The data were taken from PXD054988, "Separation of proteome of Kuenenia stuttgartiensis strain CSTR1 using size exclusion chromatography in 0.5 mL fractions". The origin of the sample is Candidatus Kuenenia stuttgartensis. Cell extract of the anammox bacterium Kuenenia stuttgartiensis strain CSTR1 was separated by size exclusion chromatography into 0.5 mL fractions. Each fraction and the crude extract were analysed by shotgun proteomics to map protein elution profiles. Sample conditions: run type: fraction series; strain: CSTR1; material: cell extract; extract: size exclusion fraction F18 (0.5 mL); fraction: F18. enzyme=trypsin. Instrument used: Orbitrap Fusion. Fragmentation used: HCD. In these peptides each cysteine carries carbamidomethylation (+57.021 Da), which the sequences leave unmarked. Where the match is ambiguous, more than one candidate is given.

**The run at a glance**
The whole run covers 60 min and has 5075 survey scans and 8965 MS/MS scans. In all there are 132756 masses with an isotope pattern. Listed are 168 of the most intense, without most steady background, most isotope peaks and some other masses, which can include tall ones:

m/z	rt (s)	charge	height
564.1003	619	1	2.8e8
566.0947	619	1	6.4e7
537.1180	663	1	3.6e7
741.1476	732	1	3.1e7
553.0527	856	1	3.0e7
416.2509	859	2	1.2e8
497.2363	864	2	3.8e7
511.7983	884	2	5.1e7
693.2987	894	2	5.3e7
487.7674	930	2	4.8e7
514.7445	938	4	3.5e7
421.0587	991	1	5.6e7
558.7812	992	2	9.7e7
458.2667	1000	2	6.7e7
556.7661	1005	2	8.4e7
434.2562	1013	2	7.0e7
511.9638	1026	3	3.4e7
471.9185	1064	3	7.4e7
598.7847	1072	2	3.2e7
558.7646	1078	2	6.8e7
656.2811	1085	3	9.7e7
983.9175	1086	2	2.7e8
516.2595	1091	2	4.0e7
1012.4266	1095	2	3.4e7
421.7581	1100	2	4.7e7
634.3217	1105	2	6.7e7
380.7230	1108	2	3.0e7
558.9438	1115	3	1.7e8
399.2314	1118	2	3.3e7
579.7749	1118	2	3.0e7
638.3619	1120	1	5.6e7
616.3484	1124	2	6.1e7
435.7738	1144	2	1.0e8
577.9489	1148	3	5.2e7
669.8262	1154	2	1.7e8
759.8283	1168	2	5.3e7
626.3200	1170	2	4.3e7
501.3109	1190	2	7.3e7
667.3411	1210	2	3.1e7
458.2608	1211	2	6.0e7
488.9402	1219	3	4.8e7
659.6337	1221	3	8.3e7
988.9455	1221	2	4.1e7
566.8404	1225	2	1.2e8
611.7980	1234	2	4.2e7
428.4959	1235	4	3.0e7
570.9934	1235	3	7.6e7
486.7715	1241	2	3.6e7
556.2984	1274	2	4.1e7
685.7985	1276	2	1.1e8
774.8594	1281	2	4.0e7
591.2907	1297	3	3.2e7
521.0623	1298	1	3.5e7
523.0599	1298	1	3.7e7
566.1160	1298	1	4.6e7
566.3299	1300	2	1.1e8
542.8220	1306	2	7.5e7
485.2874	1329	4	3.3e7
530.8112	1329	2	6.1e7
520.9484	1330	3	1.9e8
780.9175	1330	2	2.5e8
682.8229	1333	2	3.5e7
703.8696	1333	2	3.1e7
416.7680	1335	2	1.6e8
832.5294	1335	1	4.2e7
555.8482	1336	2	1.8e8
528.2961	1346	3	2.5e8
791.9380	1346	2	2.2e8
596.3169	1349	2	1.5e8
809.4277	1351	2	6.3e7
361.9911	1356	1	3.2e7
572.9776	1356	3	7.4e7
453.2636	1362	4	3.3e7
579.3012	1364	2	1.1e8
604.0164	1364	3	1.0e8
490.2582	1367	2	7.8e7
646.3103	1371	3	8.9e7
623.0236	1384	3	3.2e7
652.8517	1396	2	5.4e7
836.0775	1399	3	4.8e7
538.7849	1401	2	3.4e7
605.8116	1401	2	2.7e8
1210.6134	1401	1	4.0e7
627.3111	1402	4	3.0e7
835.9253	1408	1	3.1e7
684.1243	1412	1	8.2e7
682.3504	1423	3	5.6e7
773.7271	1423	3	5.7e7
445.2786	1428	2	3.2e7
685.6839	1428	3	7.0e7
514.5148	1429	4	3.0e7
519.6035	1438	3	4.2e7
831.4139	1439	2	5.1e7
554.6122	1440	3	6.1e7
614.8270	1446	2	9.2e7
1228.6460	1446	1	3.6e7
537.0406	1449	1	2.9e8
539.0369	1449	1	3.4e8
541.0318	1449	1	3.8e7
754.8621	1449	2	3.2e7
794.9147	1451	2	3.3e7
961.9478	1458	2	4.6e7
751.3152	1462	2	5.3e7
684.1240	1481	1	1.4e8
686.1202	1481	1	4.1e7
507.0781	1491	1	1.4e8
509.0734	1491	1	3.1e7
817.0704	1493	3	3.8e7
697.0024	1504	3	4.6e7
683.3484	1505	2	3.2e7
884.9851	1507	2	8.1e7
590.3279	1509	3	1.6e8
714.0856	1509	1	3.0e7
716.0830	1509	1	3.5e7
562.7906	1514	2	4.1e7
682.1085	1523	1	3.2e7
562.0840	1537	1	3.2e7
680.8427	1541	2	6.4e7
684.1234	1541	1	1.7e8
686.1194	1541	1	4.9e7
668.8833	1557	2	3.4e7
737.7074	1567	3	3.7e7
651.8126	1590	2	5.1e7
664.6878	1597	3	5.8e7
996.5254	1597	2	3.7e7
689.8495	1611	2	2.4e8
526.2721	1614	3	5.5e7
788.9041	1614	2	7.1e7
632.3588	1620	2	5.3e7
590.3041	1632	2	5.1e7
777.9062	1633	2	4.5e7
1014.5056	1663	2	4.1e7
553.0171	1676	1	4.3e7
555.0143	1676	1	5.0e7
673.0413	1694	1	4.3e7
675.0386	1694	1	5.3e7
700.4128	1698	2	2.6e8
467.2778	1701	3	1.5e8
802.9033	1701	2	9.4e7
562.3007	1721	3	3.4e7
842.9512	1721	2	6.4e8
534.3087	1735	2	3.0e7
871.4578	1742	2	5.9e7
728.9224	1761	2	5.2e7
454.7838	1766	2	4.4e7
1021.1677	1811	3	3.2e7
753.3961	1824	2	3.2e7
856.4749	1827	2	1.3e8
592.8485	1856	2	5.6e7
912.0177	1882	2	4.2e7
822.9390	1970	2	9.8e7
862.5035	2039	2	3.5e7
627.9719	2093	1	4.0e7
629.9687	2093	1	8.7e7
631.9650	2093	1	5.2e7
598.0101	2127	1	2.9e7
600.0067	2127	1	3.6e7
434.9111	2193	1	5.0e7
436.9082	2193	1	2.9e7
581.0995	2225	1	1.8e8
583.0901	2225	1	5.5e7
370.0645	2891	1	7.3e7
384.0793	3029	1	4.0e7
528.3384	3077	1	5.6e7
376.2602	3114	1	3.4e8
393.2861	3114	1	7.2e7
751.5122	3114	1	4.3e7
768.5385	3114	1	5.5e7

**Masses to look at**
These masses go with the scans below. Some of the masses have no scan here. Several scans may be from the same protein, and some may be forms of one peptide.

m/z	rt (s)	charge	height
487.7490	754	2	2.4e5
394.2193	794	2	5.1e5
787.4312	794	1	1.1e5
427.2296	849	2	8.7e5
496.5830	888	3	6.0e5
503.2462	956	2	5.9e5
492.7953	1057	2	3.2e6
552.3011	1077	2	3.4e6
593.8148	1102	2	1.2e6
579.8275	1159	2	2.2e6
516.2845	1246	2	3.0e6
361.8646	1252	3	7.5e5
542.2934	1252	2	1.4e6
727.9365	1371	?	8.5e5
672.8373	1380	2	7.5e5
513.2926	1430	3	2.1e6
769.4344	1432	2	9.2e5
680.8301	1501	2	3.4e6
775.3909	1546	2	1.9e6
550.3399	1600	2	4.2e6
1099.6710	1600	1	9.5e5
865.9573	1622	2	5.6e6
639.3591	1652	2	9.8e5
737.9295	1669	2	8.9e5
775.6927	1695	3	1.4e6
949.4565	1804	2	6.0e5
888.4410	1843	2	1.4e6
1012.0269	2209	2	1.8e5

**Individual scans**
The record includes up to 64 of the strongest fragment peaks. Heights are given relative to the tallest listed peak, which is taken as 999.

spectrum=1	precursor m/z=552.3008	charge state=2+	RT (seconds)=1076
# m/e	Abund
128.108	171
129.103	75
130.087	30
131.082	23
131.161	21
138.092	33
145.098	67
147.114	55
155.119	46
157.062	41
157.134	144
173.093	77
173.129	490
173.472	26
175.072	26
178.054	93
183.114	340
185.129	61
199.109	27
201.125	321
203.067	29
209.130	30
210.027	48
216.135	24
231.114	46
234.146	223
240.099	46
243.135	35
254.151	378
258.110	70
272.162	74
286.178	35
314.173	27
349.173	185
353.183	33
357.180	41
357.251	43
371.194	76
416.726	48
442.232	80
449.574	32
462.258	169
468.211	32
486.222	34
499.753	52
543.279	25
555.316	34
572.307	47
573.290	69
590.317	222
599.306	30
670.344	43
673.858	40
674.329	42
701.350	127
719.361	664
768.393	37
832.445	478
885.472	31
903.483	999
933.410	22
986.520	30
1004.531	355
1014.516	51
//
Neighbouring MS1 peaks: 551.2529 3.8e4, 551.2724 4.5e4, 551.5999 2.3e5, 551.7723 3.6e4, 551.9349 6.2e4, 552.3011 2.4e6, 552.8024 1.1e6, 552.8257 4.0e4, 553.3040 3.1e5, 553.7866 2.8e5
First choice: VTAIEQIDSK
How sure: firm
From: 2,3-bisphosphoglycerate-independent phosphoglycerate mutase (ppd, Q1Q4Z5, Kuenenia stuttgartiensis)
Annotation: 903.483: y8; 719.361: y6; 173.129: a2; 832.445: y7; 254.151: b3-H2O; 1004.531: y9; 183.114: b2-H2O; 201.125: b2; 234.146: y2; 590.317: y5; 349.173: y3; 462.258: y4; 157.134: int(AI-CO); 701.350: y6-H2O; 442.232: int(AIEQ); 173.093: int(TA); 371.194: int(IEQ); 129.103: y1-H2O; 272.162: b3; 258.110: int(EQ); 573.290: y5-NH3; 145.098: int(TA-CO); 185.129: int(AI); 147.114: y1; 416.726: y7 2+; 572.307: y5-H2O; 240.099: int(EQ-H2O); 357.180: int(QID); 286.178: int(TAI); 243.135: int(IE); 486.222: int(EQID); 353.183: int(IEQ-H2O); 885.472: y8-H2O; 986.520: y9-H2O; 130.087: y1-NH3; 203.067: int(DS); 314.173: int(AIE); 175.072: int(DS-CO); 216.135: y2-H2O

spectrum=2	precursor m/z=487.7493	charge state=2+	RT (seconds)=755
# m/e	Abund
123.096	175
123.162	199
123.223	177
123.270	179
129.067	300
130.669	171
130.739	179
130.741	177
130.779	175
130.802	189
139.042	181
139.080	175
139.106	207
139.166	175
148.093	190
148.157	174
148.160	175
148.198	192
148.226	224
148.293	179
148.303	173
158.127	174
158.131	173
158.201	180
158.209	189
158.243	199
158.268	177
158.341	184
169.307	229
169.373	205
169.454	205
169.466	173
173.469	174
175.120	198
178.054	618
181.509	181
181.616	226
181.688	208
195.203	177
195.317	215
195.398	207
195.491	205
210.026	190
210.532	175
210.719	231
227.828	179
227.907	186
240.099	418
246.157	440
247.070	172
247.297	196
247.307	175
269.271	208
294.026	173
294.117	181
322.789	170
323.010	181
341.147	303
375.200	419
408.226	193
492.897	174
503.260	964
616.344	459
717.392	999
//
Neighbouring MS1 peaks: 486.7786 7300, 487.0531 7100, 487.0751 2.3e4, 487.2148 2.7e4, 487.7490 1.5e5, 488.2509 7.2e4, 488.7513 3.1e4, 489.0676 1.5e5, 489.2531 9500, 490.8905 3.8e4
First choice: EQTLQEAR
How sure: firm
From: Alanine--tRNA ligase (alaS, Q1PYI8, Kuenenia stuttgartiensis)
Annotation: 717.392: y6; 503.260: y4; 616.344: y5; 246.157: y2; 375.200: y3; 240.099: b2-H2O; 341.147: b3-H2O; 175.120: y1

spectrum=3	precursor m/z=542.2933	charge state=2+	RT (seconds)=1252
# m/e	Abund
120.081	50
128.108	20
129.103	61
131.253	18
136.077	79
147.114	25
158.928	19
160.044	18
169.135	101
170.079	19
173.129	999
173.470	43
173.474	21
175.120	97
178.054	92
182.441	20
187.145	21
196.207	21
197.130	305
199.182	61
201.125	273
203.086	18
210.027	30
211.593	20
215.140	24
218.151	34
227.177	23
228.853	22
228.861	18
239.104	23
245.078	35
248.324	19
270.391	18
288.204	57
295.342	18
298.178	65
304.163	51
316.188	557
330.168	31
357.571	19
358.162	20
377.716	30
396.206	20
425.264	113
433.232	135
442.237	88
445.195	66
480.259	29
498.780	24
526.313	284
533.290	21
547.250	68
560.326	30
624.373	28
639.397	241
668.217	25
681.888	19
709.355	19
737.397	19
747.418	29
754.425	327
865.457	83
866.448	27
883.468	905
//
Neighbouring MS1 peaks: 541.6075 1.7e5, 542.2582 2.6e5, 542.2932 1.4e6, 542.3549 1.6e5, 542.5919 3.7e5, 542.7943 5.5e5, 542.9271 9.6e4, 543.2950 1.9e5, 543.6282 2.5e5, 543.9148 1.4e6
First choice: SIEDITHLR
How sure: firm
From: Alanine--tRNA ligase (alaS, Q1PYI8, Kuenenia stuttgartiensis)
Annotation: 173.129: a2; 883.468: y7; 754.425: y6; 197.130: int(IT-H2O); 526.313: y4; 201.125: b2; 639.397: y5; 433.232: y7-H2O 2+; 425.264: y3; 175.120: y1; 442.237: y7 2+; 865.457: y7-H2O; 445.195: b4; 288.204: y2; 245.078: int(ED); 330.168: b3; 377.716: y6 2+; 866.448: y7-NH3; 498.780: y8 2+; 215.140: int(IT); 533.290: precursor-H2O 2+; 187.145: int(IT-CO); 358.162: int(IED); 737.397: y6-NH3

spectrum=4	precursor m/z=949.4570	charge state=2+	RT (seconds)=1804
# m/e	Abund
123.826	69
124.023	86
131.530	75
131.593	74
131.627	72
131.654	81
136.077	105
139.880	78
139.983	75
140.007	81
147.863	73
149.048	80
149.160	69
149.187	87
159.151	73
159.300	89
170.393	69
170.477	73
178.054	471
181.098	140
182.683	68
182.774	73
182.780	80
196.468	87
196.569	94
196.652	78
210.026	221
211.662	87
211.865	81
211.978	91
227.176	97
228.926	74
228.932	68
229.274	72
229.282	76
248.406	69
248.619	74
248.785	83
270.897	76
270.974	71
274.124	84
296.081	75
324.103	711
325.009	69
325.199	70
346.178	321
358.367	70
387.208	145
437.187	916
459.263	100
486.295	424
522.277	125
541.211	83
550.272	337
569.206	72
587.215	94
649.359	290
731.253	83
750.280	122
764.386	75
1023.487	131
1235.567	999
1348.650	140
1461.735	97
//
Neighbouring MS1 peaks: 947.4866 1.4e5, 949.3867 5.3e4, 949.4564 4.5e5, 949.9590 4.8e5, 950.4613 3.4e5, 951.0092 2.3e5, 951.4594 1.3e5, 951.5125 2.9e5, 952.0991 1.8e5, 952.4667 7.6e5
First choice: YCIIIPDGMADYPIEK
How sure: firm
From: 2,3-bisphosphoglycerate-independent phosphoglycerate mutase (ppd, Q1Q4Z5, Kuenenia stuttgartiensis)
Annotation: 1235.567: y11; 437.187: b3; 324.103: b2; 486.295: y4; 550.272: b4; 649.359: y5; 387.208: int(CII); 1348.650: y12; 1023.487: y9; 522.277: a4; 136.077: immonium Y; 1461.735: y13; 227.176: int(II); 587.215: int(PDGMAD); 274.124: int(CI); 764.386: y6

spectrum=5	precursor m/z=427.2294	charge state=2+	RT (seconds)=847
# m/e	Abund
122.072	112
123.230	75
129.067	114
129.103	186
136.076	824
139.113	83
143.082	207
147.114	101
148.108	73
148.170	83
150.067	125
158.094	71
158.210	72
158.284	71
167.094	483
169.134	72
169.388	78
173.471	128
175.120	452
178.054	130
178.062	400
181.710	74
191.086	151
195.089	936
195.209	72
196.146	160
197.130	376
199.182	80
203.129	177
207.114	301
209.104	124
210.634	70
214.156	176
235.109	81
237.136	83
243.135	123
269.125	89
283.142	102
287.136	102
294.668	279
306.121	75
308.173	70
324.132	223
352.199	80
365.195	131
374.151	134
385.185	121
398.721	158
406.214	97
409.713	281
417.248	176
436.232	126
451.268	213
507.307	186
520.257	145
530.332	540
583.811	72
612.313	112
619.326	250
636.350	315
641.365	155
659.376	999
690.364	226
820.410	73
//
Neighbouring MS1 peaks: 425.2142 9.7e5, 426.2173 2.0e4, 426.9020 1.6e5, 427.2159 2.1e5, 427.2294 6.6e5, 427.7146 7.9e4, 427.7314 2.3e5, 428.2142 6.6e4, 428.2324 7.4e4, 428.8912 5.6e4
First choice: GHELIER
How sure: firm
From: 2,3-bisphosphoglycerate-independent phosphoglycerate mutase (ppd, Q1Q4Z5, Kuenenia stuttgartiensis)
Annotation: 659.376: y5; 195.089: b2; 530.332: y4; 167.094: a2; 175.120: y1; 324.132: b3; 417.248: y3; 398.721: y6 2+; 641.365: y5-H2O; 287.136: y2-NH3; 306.121: b3-H2O; 158.094: y1-NH3

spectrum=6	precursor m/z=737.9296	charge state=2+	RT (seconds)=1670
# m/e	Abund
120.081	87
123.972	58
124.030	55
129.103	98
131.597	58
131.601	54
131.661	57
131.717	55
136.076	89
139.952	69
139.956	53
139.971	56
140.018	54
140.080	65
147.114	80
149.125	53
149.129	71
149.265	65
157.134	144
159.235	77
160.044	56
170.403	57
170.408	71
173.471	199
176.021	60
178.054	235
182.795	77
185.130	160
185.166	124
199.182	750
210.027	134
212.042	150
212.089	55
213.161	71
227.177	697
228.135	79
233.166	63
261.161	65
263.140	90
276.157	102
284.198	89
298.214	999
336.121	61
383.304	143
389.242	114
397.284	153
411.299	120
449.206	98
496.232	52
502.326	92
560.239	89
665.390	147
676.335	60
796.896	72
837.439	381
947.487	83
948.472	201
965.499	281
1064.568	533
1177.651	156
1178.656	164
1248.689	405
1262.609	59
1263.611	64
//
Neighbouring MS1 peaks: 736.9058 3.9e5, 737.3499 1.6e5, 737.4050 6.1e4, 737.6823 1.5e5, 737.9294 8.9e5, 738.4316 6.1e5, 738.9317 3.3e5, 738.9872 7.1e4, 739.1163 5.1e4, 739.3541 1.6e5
First choice: IIAIVQGDYLIEK
How sure: firm
From: Alanine--tRNA ligase (alaS, Q1PYI8, Kuenenia stuttgartiensis)
Annotation: 298.214: b3; 199.182: a2; 227.177: b2; 1064.568: y9; 1248.689: y11; 837.439: y7; 965.499: y8; 948.472: y8-NH3; 1178.656: y10 isotope; 185.130: int(IA); 1177.651: y10; 397.284: int(IAIV); 665.390: y5; 157.134: int(IA-CO); 383.304: a4; 185.166: int(IV-CO); 411.299: b4; 389.242: y3; 276.157: y2; 449.206: int(GDYL); 129.103: y1-H2O; 502.326: y4; 284.198: int(AIV); 136.076: immonium Y; 947.487: y8-H2O; 147.114: y1; 228.135: int(VQ); 213.161: int(IV); 336.121: int(GDY)

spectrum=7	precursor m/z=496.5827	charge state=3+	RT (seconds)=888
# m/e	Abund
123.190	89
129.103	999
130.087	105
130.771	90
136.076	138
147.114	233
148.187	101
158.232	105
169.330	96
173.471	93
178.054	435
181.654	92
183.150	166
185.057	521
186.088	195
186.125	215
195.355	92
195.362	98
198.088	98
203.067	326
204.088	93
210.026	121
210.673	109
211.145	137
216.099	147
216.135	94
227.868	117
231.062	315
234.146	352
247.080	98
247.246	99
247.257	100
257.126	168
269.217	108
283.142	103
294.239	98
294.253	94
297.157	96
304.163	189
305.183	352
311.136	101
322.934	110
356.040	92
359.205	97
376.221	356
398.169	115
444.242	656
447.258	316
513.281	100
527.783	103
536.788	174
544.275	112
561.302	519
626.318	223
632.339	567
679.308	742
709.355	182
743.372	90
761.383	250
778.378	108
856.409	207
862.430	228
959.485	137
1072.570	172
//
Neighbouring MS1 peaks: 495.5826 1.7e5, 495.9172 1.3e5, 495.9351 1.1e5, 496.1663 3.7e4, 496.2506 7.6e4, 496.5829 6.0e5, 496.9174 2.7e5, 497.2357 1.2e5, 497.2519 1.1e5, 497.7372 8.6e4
First choice: DDGKPLTEANAAASK
How sure: firm
From: 2,3-bisphosphoglycerate-independent phosphoglycerate mutase (ppd, Q1Q4Z5, Kuenenia stuttgartiensis)
Annotation: 129.103: y1-H2O; 632.339: y7; 561.302: y6; 376.221: y4; 234.146: y2; 305.183: y3; 203.067: a2; 447.258: y5; 231.062: b2; 761.383: y8; 147.114: y1; 862.430: y9; 626.318: b6; 186.125: int(GK); 856.409: b8; 186.088: int(AN); 709.355: b7-H2O; 536.788: y11 2+; 1072.570: y11; 257.126: int(ANA); 183.150: int(PL-CO); 211.145: int(PL); 398.169: b4-H2O; 544.275: y6-NH3; 130.087: y1-NH3; 527.783: y11-H2O 2+; 216.135: y2-H2O; 743.372: y8-H2O

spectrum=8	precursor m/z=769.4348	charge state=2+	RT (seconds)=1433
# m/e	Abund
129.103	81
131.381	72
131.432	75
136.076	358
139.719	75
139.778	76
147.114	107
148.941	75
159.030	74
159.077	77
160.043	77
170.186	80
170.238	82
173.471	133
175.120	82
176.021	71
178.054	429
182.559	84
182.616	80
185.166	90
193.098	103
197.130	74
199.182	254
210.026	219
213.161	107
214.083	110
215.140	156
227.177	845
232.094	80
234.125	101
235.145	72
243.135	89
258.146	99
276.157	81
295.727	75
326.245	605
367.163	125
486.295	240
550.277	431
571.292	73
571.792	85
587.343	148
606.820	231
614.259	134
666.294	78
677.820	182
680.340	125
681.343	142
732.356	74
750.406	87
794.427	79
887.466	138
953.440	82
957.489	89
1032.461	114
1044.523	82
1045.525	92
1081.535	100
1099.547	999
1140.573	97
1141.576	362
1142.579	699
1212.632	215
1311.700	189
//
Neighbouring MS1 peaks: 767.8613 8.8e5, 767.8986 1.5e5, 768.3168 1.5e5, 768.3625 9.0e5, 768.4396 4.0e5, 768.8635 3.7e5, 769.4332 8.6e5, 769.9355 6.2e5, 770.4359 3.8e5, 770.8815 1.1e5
First choice: ILVLPDHYTPIEK
How sure: firm
From: 2,3-bisphosphoglycerate-independent phosphoglycerate mutase (ppd, Q1Q4Z5, Kuenenia stuttgartiensis)
Annotation: 1099.547: y9; 227.177: b2; 326.245: b3; 550.277: y9 2+; 136.076: immonium Y; 199.182: a2; 486.295: y4; 606.820: y10 2+; 1212.632: y10; 1311.700: y11; 215.140: int(IE-CO); 587.343: y5; 887.466: y7; 614.259: int(PDHYT); 213.161: int(LV); 147.114: y1; 1081.535: y9-H2O; 258.146: y2-H2O; 185.166: int(LV-CO); 243.135: int(IE); 750.406: y6; 276.157: y2; 129.103: y1-H2O

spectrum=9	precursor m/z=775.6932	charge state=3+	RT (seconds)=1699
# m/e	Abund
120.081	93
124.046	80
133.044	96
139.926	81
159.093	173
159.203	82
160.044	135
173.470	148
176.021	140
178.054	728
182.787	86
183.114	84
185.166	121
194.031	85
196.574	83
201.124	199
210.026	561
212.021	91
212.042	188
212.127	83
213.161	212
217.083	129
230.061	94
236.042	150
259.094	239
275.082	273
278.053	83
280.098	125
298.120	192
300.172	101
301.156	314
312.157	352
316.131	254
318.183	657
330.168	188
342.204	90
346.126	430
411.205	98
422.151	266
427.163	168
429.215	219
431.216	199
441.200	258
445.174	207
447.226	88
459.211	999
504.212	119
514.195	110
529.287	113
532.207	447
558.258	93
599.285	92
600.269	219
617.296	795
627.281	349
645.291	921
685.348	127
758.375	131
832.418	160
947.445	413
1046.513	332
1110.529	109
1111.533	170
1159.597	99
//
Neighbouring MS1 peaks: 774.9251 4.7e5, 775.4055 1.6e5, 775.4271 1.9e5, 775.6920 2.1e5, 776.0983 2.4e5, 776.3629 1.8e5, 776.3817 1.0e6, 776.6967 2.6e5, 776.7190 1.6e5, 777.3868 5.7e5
First choice: CNFITANEDTLVDFCAGHIK
How sure: good
From: 2,3-bisphosphoglycerate-independent phosphoglycerate mutase (ppd, Q1Q4Z5, Kuenenia stuttgartiensis)
Annotation: 947.445: y8; 1046.513: y9; 275.082: b2; 422.151: b3; 832.418: y7; 685.348: y6; 1159.597: y10; 133.044: a1; 120.081: immonium F

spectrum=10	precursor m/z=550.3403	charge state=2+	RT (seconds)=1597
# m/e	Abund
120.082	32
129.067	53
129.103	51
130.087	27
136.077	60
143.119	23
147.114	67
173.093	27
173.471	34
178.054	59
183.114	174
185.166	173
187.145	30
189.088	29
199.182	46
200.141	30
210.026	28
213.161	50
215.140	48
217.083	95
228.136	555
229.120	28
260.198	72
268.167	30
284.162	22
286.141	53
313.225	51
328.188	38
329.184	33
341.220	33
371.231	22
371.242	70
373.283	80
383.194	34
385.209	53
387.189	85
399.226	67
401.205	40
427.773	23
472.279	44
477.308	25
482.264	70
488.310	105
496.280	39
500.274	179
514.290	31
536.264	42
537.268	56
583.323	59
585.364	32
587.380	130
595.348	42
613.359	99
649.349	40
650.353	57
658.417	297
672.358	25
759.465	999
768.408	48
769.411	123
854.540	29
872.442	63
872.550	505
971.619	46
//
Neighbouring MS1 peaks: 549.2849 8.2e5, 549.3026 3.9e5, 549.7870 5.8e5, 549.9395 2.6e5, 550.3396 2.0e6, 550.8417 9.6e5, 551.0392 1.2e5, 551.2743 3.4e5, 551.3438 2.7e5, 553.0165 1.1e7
First choice: GAVITAVDLIK
How sure: firm
From: 2,3-bisphosphoglycerate-independent phosphoglycerate mutase (ppd, Q1Q4Z5, Kuenenia stuttgartiensis)
Annotation: 759.465: y7; 228.136: b3; 872.550: y8; 658.417: y6; 185.166: int(VI-CO); 587.380: y5; 488.310: y4; 387.189: int(TAVD); 373.283: y3; 260.198: y2; 399.226: int(AVDL); 147.114: y1; 286.141: int(AVD); 129.067: b2; 129.103: y1-H2O; 313.225: a4; 213.161: int(VI); 215.140: int(IT); 971.619: y9; 328.188: int(VDL); 341.220: b4; 187.145: int(IT-CO); 200.141: a3; 854.540: y8-H2O; 229.120: int(DL); 130.087: y1-NH3; 173.093: int(TA); 477.308: y9-H2O 2+; 427.773: y8-H2O 2+; 371.231: y7-H2O 2+

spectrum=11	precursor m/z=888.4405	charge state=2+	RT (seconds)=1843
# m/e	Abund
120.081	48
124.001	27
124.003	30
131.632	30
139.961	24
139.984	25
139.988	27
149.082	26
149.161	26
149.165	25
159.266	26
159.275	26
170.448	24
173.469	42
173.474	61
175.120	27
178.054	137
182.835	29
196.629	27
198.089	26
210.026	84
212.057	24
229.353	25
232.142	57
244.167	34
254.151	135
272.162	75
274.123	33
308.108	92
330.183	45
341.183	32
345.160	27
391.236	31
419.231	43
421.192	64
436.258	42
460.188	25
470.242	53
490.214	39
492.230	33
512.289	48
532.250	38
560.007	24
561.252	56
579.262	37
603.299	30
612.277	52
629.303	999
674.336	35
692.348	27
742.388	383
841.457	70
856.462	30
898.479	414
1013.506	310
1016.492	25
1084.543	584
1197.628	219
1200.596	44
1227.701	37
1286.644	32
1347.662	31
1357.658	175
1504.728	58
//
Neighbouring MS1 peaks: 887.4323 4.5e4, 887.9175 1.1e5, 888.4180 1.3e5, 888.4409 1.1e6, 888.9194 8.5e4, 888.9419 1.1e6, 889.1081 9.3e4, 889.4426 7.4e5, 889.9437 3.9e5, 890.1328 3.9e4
First choice: ASIFCIADGVLPGNEGR
How sure: firm
From: Alanine--tRNA ligase (alaS, Q1PYI8, Kuenenia stuttgartiensis)
Annotation: 629.303: y6; 1084.543: y11; 898.479: y9; 742.388: y7; 1013.506: y10; 1197.628: y12; 1357.658: y13; 254.151: b3-H2O; 308.108: int(FC); 272.162: b3; 841.457: y8; 421.192: int(IFC); 1504.728: y14; 232.142: y2; 561.252: b5-H2O; 612.277: y6-NH3; 120.081: immonium F; 419.231: b4; 532.250: y5; 579.262: b5; 674.336: b6-H2O; 244.167: a3; 492.230: int(FCIA); 274.123: int(CI); 391.236: a4; 345.160: int(CIA); 175.120: y1; 692.348: b6; 460.188: int(CIAD); 1016.492: b10-H2O

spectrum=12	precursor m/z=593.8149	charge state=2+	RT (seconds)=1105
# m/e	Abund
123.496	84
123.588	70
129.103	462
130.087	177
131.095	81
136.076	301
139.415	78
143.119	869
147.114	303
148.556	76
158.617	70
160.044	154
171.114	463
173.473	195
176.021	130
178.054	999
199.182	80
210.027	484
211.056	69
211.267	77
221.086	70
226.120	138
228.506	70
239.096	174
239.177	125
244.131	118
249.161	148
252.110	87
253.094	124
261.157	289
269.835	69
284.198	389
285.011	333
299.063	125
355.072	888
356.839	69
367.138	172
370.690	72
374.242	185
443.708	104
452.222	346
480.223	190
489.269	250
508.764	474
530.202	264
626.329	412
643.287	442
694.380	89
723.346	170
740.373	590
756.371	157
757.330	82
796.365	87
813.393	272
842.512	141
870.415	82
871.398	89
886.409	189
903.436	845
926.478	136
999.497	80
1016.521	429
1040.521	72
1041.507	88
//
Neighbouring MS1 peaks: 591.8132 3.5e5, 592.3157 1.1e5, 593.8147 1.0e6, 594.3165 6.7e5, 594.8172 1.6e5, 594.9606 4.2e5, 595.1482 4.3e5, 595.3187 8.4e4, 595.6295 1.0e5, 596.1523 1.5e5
First choice: GLLYNHDINK
How sure: firm
From: 2,3-bisphosphoglycerate-independent phosphoglycerate mutase (ppd, Q1Q4Z5, Kuenenia stuttgartiensis)
Annotation: 143.119: a2; 903.436: y7; 740.373: y6; 508.764: y8 2+; 171.114: b2; 129.103: y1-H2O; 1016.521: y8; 626.329: y5; 284.198: b3; 452.222: y7 2+; 147.114: y1; 136.076: immonium Y; 261.157: y2; 813.393: b7; 530.202: int(YNHD); 489.269: y4; 480.223: int(NHDI); 886.409: y7-NH3; 374.242: y3; 130.087: y1-NH3; 367.138: int(NHD); 723.346: y6-NH3; 926.478: b8; 253.094: int(HD); 244.131: y2-NH3; 443.708: y7-NH3 2+; 252.110: int(NH); 796.365: b7-NH3; 999.497: y8-NH3; 370.690: y6 2+; 1040.521: b9

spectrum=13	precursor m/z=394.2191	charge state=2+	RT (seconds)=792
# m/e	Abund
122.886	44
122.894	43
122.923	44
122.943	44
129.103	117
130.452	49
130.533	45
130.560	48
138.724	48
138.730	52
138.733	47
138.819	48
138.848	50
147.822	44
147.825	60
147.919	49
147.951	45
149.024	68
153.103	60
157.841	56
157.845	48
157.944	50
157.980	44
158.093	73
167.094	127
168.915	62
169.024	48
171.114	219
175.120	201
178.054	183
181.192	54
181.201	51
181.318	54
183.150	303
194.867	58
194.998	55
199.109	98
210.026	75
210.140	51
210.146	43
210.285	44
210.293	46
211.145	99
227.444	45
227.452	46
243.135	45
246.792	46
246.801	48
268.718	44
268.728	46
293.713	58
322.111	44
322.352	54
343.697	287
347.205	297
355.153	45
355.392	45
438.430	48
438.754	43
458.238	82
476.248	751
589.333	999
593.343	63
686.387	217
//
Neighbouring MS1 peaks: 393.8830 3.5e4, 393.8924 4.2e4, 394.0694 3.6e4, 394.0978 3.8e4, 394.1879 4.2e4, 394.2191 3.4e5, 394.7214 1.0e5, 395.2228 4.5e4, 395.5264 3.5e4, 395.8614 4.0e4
First choice: TPLETAR
How sure: firm
From: 2,3-bisphosphoglycerate-independent phosphoglycerate mutase (ppd, Q1Q4Z5, Kuenenia stuttgartiensis)
Annotation: 589.333: y5; 476.248: y4; 183.150: int(PL-CO); 347.205: y3; 343.697: y6 2+; 171.114: a2; 686.387: y6; 175.120: y1; 211.145: int(PL); 199.109: b2; 458.238: y4-H2O; 158.093: y1-NH3; 243.135: int(LE)

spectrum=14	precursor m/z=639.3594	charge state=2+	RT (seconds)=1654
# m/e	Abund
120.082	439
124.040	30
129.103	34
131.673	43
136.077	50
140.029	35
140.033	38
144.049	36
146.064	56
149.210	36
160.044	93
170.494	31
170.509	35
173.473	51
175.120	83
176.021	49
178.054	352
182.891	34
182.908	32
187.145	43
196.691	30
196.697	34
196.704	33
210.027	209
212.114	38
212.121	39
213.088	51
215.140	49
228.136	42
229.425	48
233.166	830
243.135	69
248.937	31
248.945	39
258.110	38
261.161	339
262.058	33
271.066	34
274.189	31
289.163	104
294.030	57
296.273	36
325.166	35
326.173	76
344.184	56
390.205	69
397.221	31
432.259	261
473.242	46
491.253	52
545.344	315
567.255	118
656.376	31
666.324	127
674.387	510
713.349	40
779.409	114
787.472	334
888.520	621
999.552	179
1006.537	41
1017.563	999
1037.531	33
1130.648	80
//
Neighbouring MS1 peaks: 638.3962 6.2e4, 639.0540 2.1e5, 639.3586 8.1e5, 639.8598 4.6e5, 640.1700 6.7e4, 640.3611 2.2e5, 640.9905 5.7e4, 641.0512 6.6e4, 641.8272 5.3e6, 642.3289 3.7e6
First choice: FLETLELGTVR
How sure: firm
From: Alanine--tRNA ligase (alaS, Q1PYI8, Kuenenia stuttgartiensis)
Annotation: 1017.563: y9; 233.166: a2; 888.520: y8; 674.387: y6; 120.082: immonium F; 261.161: b2; 787.472: y7; 545.344: y5; 432.259: y4; 999.552: y9-H2O; 175.120: y1; 1130.648: y10; 326.173: int(LET-H2O); 243.135: int(LE); 390.205: b3; 344.184: int(LET); 491.253: b4; 215.140: int(TL); 473.242: b4-H2O; 187.145: int(TL-CO); 656.376: y6-H2O; 274.189: y2

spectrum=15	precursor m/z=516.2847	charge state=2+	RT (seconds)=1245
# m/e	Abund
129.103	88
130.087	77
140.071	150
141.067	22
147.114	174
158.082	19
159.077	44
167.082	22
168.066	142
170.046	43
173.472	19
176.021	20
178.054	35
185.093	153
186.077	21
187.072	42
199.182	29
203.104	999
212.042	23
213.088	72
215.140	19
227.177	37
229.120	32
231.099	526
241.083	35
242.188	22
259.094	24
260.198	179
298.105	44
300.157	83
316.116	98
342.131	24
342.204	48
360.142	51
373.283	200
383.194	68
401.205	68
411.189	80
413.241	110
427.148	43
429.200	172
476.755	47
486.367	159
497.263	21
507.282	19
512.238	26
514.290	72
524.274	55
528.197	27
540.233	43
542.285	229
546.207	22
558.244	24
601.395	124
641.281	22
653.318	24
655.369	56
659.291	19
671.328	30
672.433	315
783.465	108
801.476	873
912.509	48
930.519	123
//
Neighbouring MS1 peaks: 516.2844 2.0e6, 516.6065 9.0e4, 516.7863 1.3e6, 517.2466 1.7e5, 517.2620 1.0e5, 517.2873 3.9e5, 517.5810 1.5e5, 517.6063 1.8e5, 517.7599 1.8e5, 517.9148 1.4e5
First choice: TEEADILIK
How sure: firm
From: 2,3-bisphosphoglycerate-independent phosphoglycerate mutase (ppd, Q1Q4Z5, Kuenenia stuttgartiensis)
Annotation: 203.104: a2; 801.476: y7; 231.099: b2; 672.433: y6; 373.283: y3; 260.198: y2; 147.114: y1; 429.200: int(EADI); 486.367: y4; 601.395: y5; 930.519: y8; 413.241: int(ADIL); 783.465: y7-H2O; 316.116: int(EAD); 129.103: y1-H2O; 300.157: int(ADI); 130.087: y1-NH3; 213.088: b2-H2O; 360.142: b3; 342.204: int(DIL); 912.509: y8-H2O; 298.105: int(EAD-H2O); 159.077: int(AD-CO); 187.072: int(AD); 227.177: int(IL); 241.083: int(EE-H2O); 229.120: int(DI); 199.182: int(IL-CO); 528.197: b5-H2O; 259.094: int(EE); 342.131: b3-H2O; 546.207: b5; 641.281: b6-H2O; 242.188: y2-H2O; 507.282: precursor-H2O 2+; 659.291: b6

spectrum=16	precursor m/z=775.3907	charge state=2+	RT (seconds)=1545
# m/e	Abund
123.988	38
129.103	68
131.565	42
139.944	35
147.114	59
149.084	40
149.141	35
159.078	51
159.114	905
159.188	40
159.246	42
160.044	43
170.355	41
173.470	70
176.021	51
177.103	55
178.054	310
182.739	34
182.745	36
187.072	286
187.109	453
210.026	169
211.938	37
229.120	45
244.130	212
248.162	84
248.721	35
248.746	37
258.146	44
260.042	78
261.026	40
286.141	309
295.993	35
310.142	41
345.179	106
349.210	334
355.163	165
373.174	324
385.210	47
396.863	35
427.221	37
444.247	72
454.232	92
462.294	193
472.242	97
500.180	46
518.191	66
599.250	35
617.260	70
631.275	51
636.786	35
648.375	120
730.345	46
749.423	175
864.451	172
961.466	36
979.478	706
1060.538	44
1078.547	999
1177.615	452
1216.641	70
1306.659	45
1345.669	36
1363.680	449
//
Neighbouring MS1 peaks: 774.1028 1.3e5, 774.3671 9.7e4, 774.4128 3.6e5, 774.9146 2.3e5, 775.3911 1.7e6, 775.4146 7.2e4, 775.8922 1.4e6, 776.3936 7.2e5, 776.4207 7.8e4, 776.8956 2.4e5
First choice: no reliable match

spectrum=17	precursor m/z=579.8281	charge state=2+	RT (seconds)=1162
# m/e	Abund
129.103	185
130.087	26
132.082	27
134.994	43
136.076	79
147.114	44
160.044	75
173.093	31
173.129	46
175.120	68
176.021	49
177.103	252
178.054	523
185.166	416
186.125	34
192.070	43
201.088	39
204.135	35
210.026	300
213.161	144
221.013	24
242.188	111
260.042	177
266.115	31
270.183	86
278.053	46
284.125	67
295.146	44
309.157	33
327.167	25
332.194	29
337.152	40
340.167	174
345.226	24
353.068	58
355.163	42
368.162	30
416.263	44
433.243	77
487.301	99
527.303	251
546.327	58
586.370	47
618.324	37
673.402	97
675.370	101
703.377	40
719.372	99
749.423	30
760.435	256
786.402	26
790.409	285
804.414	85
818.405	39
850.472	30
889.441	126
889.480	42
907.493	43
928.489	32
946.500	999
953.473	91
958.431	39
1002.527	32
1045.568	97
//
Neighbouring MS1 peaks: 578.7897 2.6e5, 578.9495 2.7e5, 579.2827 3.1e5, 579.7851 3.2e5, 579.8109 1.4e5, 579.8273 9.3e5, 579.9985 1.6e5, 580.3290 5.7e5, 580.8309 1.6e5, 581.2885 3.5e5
First choice: IVGESSVAAGIR
How sure: firm
From: Alanine--tRNA ligase (alaS, Q1PYI8, Kuenenia stuttgartiensis)
Annotation: 946.500: y10; 185.166: a2; 760.435: y8; 213.161: b2; 242.188: a3; 487.301: y5; 673.402: y7; 1045.568: y11; 270.183: b3; 175.120: y1; 586.370: y6; 416.263: y4; 889.480: y9; 928.489: y10-H2O; 345.226: y3

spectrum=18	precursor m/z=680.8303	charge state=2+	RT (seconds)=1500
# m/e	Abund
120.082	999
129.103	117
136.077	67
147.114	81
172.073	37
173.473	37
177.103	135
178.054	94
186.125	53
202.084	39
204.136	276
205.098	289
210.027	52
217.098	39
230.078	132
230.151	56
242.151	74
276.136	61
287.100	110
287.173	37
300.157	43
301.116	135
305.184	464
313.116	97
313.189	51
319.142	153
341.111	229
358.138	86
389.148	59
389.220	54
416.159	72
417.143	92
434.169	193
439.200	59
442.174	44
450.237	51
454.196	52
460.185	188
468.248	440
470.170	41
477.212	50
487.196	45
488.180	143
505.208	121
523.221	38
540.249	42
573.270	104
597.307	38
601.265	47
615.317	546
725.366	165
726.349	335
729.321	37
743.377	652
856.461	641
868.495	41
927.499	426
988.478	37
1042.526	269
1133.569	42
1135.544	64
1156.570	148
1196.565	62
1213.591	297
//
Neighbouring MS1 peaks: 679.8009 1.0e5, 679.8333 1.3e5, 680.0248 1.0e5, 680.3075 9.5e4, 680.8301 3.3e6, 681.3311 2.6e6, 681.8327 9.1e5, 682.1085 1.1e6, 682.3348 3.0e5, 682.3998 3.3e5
First choice: FGNDAIQFYTGK
How sure: firm
From: 2,3-bisphosphoglycerate-independent phosphoglycerate mutase (ppd, Q1Q4Z5, Kuenenia stuttgartiensis)
Annotation: 120.082: immonium F; 743.377: y6; 856.461: y7; 615.317: y5; 305.184: y3; 468.248: y4; 927.499: y8; 726.349: y6-NH3; 1213.591: y11; 205.098: b2; 204.136: y2; 1042.526: y9; 434.169: b4; 725.366: y6-H2O; 319.142: b3; 1156.570: y10; 488.180: b5-NH3; 177.103: a2; 301.116: int(NDA); 230.078: int(ND); 505.208: b5; 129.103: y1-H2O; 287.100: int(GND); 417.143: b4-NH3; 358.138: int(GNDA); 147.114: y1; 242.151: int(IQ); 416.159: b4-H2O; 136.077: immonium Y; 1196.565: y11-NH3; 276.136: int(QF); 439.200: int(QFY); 389.220: int(IQF); 186.125: y2-H2O; 450.237: y4-H2O; 313.189: int(AIQ); 477.212: a5; 601.265: b6-NH3; 487.196: b5-H2O; 300.157: int(DAI); 540.249: int(QFYT); 202.084: int(ND-CO); 597.307: y5-H2O; 287.173: y3-H2O; 172.073: int(GN); 729.321: b7-NH3

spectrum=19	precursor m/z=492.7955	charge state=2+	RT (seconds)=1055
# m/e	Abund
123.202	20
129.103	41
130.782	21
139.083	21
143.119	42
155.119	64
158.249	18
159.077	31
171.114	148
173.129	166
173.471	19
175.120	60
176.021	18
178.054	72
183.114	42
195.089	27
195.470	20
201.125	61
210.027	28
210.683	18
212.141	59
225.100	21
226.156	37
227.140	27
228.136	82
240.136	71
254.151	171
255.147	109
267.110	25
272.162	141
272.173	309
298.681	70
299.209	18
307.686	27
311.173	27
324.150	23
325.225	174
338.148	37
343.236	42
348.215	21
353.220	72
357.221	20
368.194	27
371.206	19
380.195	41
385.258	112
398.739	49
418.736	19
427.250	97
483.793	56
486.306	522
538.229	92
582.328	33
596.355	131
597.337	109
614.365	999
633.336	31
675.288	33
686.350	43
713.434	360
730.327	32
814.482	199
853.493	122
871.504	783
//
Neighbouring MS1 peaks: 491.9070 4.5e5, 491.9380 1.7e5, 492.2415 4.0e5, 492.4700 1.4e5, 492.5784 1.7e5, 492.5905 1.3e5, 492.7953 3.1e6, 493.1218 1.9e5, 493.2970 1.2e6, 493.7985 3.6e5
First choice: IGTVQTIPR
How sure: firm
From: 2,3-bisphosphoglycerate-independent phosphoglycerate mutase (ppd, Q1Q4Z5, Kuenenia stuttgartiensis)
Annotation: 614.365: y5; 871.504: y8; 486.306: y4; 713.434: y6; 272.173: y2; 814.482: y7; 254.151: b3-H2O; 173.129: int(TV-CO); 171.114: b2; 272.162: b3; 596.355: y5-H2O; 853.493: y8-H2O; 385.258: y3; 255.147: y2-NH3; 597.337: y5-NH3; 427.250: y8-H2O 2+; 228.136: int(VQ); 353.220: b4-H2O; 298.681: y5-H2O 2+; 201.125: int(TV); 175.120: y1; 483.793: precursor-H2O 2+; 398.739: y7-H2O 2+; 143.119: a2; 183.114: int(TV-H2O); 582.328: b6-H2O; 159.077: int(GT); 307.686: y5 2+; 348.215: y6-H2O 2+; 357.221: y6 2+

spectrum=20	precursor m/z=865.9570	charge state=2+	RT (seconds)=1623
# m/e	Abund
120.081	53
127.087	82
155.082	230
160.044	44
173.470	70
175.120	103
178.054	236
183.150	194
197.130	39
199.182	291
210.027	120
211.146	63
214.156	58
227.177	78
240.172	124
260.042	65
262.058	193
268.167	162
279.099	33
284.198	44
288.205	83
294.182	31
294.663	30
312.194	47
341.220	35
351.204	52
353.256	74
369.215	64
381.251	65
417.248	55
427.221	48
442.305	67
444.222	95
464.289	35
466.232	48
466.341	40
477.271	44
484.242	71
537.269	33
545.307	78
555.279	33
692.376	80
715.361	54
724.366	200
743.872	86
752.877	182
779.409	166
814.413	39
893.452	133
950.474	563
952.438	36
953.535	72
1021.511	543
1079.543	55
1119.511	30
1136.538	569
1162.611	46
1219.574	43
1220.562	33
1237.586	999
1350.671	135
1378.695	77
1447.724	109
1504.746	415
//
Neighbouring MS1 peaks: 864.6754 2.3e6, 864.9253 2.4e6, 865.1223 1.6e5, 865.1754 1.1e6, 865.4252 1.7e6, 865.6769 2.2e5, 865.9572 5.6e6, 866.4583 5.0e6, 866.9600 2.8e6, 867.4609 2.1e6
First choice: IIGPITDAGNSFQELR
How sure: firm
From: 2,3-bisphosphoglycerate-independent phosphoglycerate mutase (ppd, Q1Q4Z5, Kuenenia stuttgartiensis)
Annotation: 1237.586: y11; 1136.538: y10; 950.474: y8; 1021.511: y9; 1504.746: y14; 199.182: a2; 155.082: int(GP); 724.366: y13 2+; 183.150: int(PI-CO); 752.877: y14 2+; 779.409: y6; 268.167: int(IGP); 1350.671: y12; 893.452: y7; 1447.724: y13; 175.120: y1; 743.872: y14-H2O 2+; 288.205: y2; 127.087: int(GP-CO); 692.376: y5; 227.177: b2; 545.307: y4; 353.256: a4; 381.251: b4; 369.215: int(GPIT); 211.146: int(PI); 417.248: y3; 715.361: y13-H2O 2+; 120.081: immonium F; 427.221: int(PITD); 312.194: int(PIT); 284.198: b3; 1219.574: y11-H2O; 555.279: int(PITDAG); 1220.562: y11-NH3; 294.182: int(PIT-H2O); 1119.511: y10-NH3

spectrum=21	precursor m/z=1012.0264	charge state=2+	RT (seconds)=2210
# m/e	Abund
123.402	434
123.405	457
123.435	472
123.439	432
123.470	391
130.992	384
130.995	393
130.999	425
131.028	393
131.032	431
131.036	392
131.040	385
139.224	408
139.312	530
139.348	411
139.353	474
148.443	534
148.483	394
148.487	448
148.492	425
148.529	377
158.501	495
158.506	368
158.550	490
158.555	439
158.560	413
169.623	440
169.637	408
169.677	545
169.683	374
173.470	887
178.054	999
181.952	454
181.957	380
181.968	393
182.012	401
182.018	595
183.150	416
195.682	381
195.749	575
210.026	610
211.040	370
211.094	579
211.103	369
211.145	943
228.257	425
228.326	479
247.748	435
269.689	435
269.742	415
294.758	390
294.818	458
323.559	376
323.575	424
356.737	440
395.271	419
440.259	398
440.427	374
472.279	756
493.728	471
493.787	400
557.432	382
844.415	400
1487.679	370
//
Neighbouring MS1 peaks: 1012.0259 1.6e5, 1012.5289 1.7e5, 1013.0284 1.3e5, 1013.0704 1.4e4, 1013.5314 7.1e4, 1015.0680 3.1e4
First choice: LVPIISDLMQDYYPDIK
How sure: tentative
From: Alanine--tRNA ligase (alaS, Q1PYI8, Kuenenia stuttgartiensis), if the peptide is right
Annotation: 472.279: y4; 1487.679: y12

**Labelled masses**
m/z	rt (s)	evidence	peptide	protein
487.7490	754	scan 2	EQTLQEAR	alaS
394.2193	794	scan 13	TPLETAR	ppd
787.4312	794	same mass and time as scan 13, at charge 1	TPLETAR	ppd
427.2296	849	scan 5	GHELIER	ppd
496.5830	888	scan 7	DDGKPLTEANAAASK	ppd
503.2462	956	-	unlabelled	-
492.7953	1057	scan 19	IGTVQTIPR	ppd
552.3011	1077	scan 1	VTAIEQIDSK	ppd
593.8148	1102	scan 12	GLLYNHDINK	ppd
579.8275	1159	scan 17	IVGESSVAAGIR	alaS
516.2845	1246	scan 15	TEEADILIK	ppd
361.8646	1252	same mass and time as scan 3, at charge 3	SIEDITHLR	alaS
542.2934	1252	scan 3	SIEDITHLR	alaS
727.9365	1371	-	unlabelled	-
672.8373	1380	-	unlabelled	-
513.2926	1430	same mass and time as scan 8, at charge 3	ILVLPDHYTPIEK	ppd
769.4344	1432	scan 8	ILVLPDHYTPIEK	ppd
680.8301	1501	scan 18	FGNDAIQFYTGK	ppd
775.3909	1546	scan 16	unlabelled	-
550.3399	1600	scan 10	GAVITAVDLIK	ppd
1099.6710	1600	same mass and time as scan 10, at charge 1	GAVITAVDLIK	ppd
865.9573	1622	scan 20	IIGPITDAGNSFQELR	ppd
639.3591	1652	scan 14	FLETLELGTVR	alaS
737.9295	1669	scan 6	IIAIVQGDYLIEK	alaS
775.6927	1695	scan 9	CNFITANEDTLVDFCAGHIK	ppd
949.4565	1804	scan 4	YCIIIPDGMADYPIEK	ppd
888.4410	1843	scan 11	ASIFCIADGVLPGNEGR	alaS
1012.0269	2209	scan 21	LVPIISDLMQDYYPDIK (uncertain)	alaS, if the peptide is right

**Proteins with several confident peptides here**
- Scans 1, 4, 5, 7, 8, 9, 10, 12, 13, 15, 18, 19 and 20: 13 peptides of 2,3-bisphosphoglycerate-independent phosphoglycerate mutase (ppd, Q1Q4Z5, Kuenenia stuttgartiensis). These scans cover residues 3-18, 23-29, 42-50, 96-124, 130-141, 192-201, 236-246, 307-345, 365-379 and 385-391 of its 397 residues.
- Scans 2, 3, 6, 11, 14 and 17: 6 peptides of Alanine--tRNA ligase (alaS, Q1PYI8, Kuenenia stuttgartiensis). These scans cover residues 257-265, 285-301, 362-372, 474-486, 634-641 and 686-697 of its 885 residues. Scan 21 may belong here too.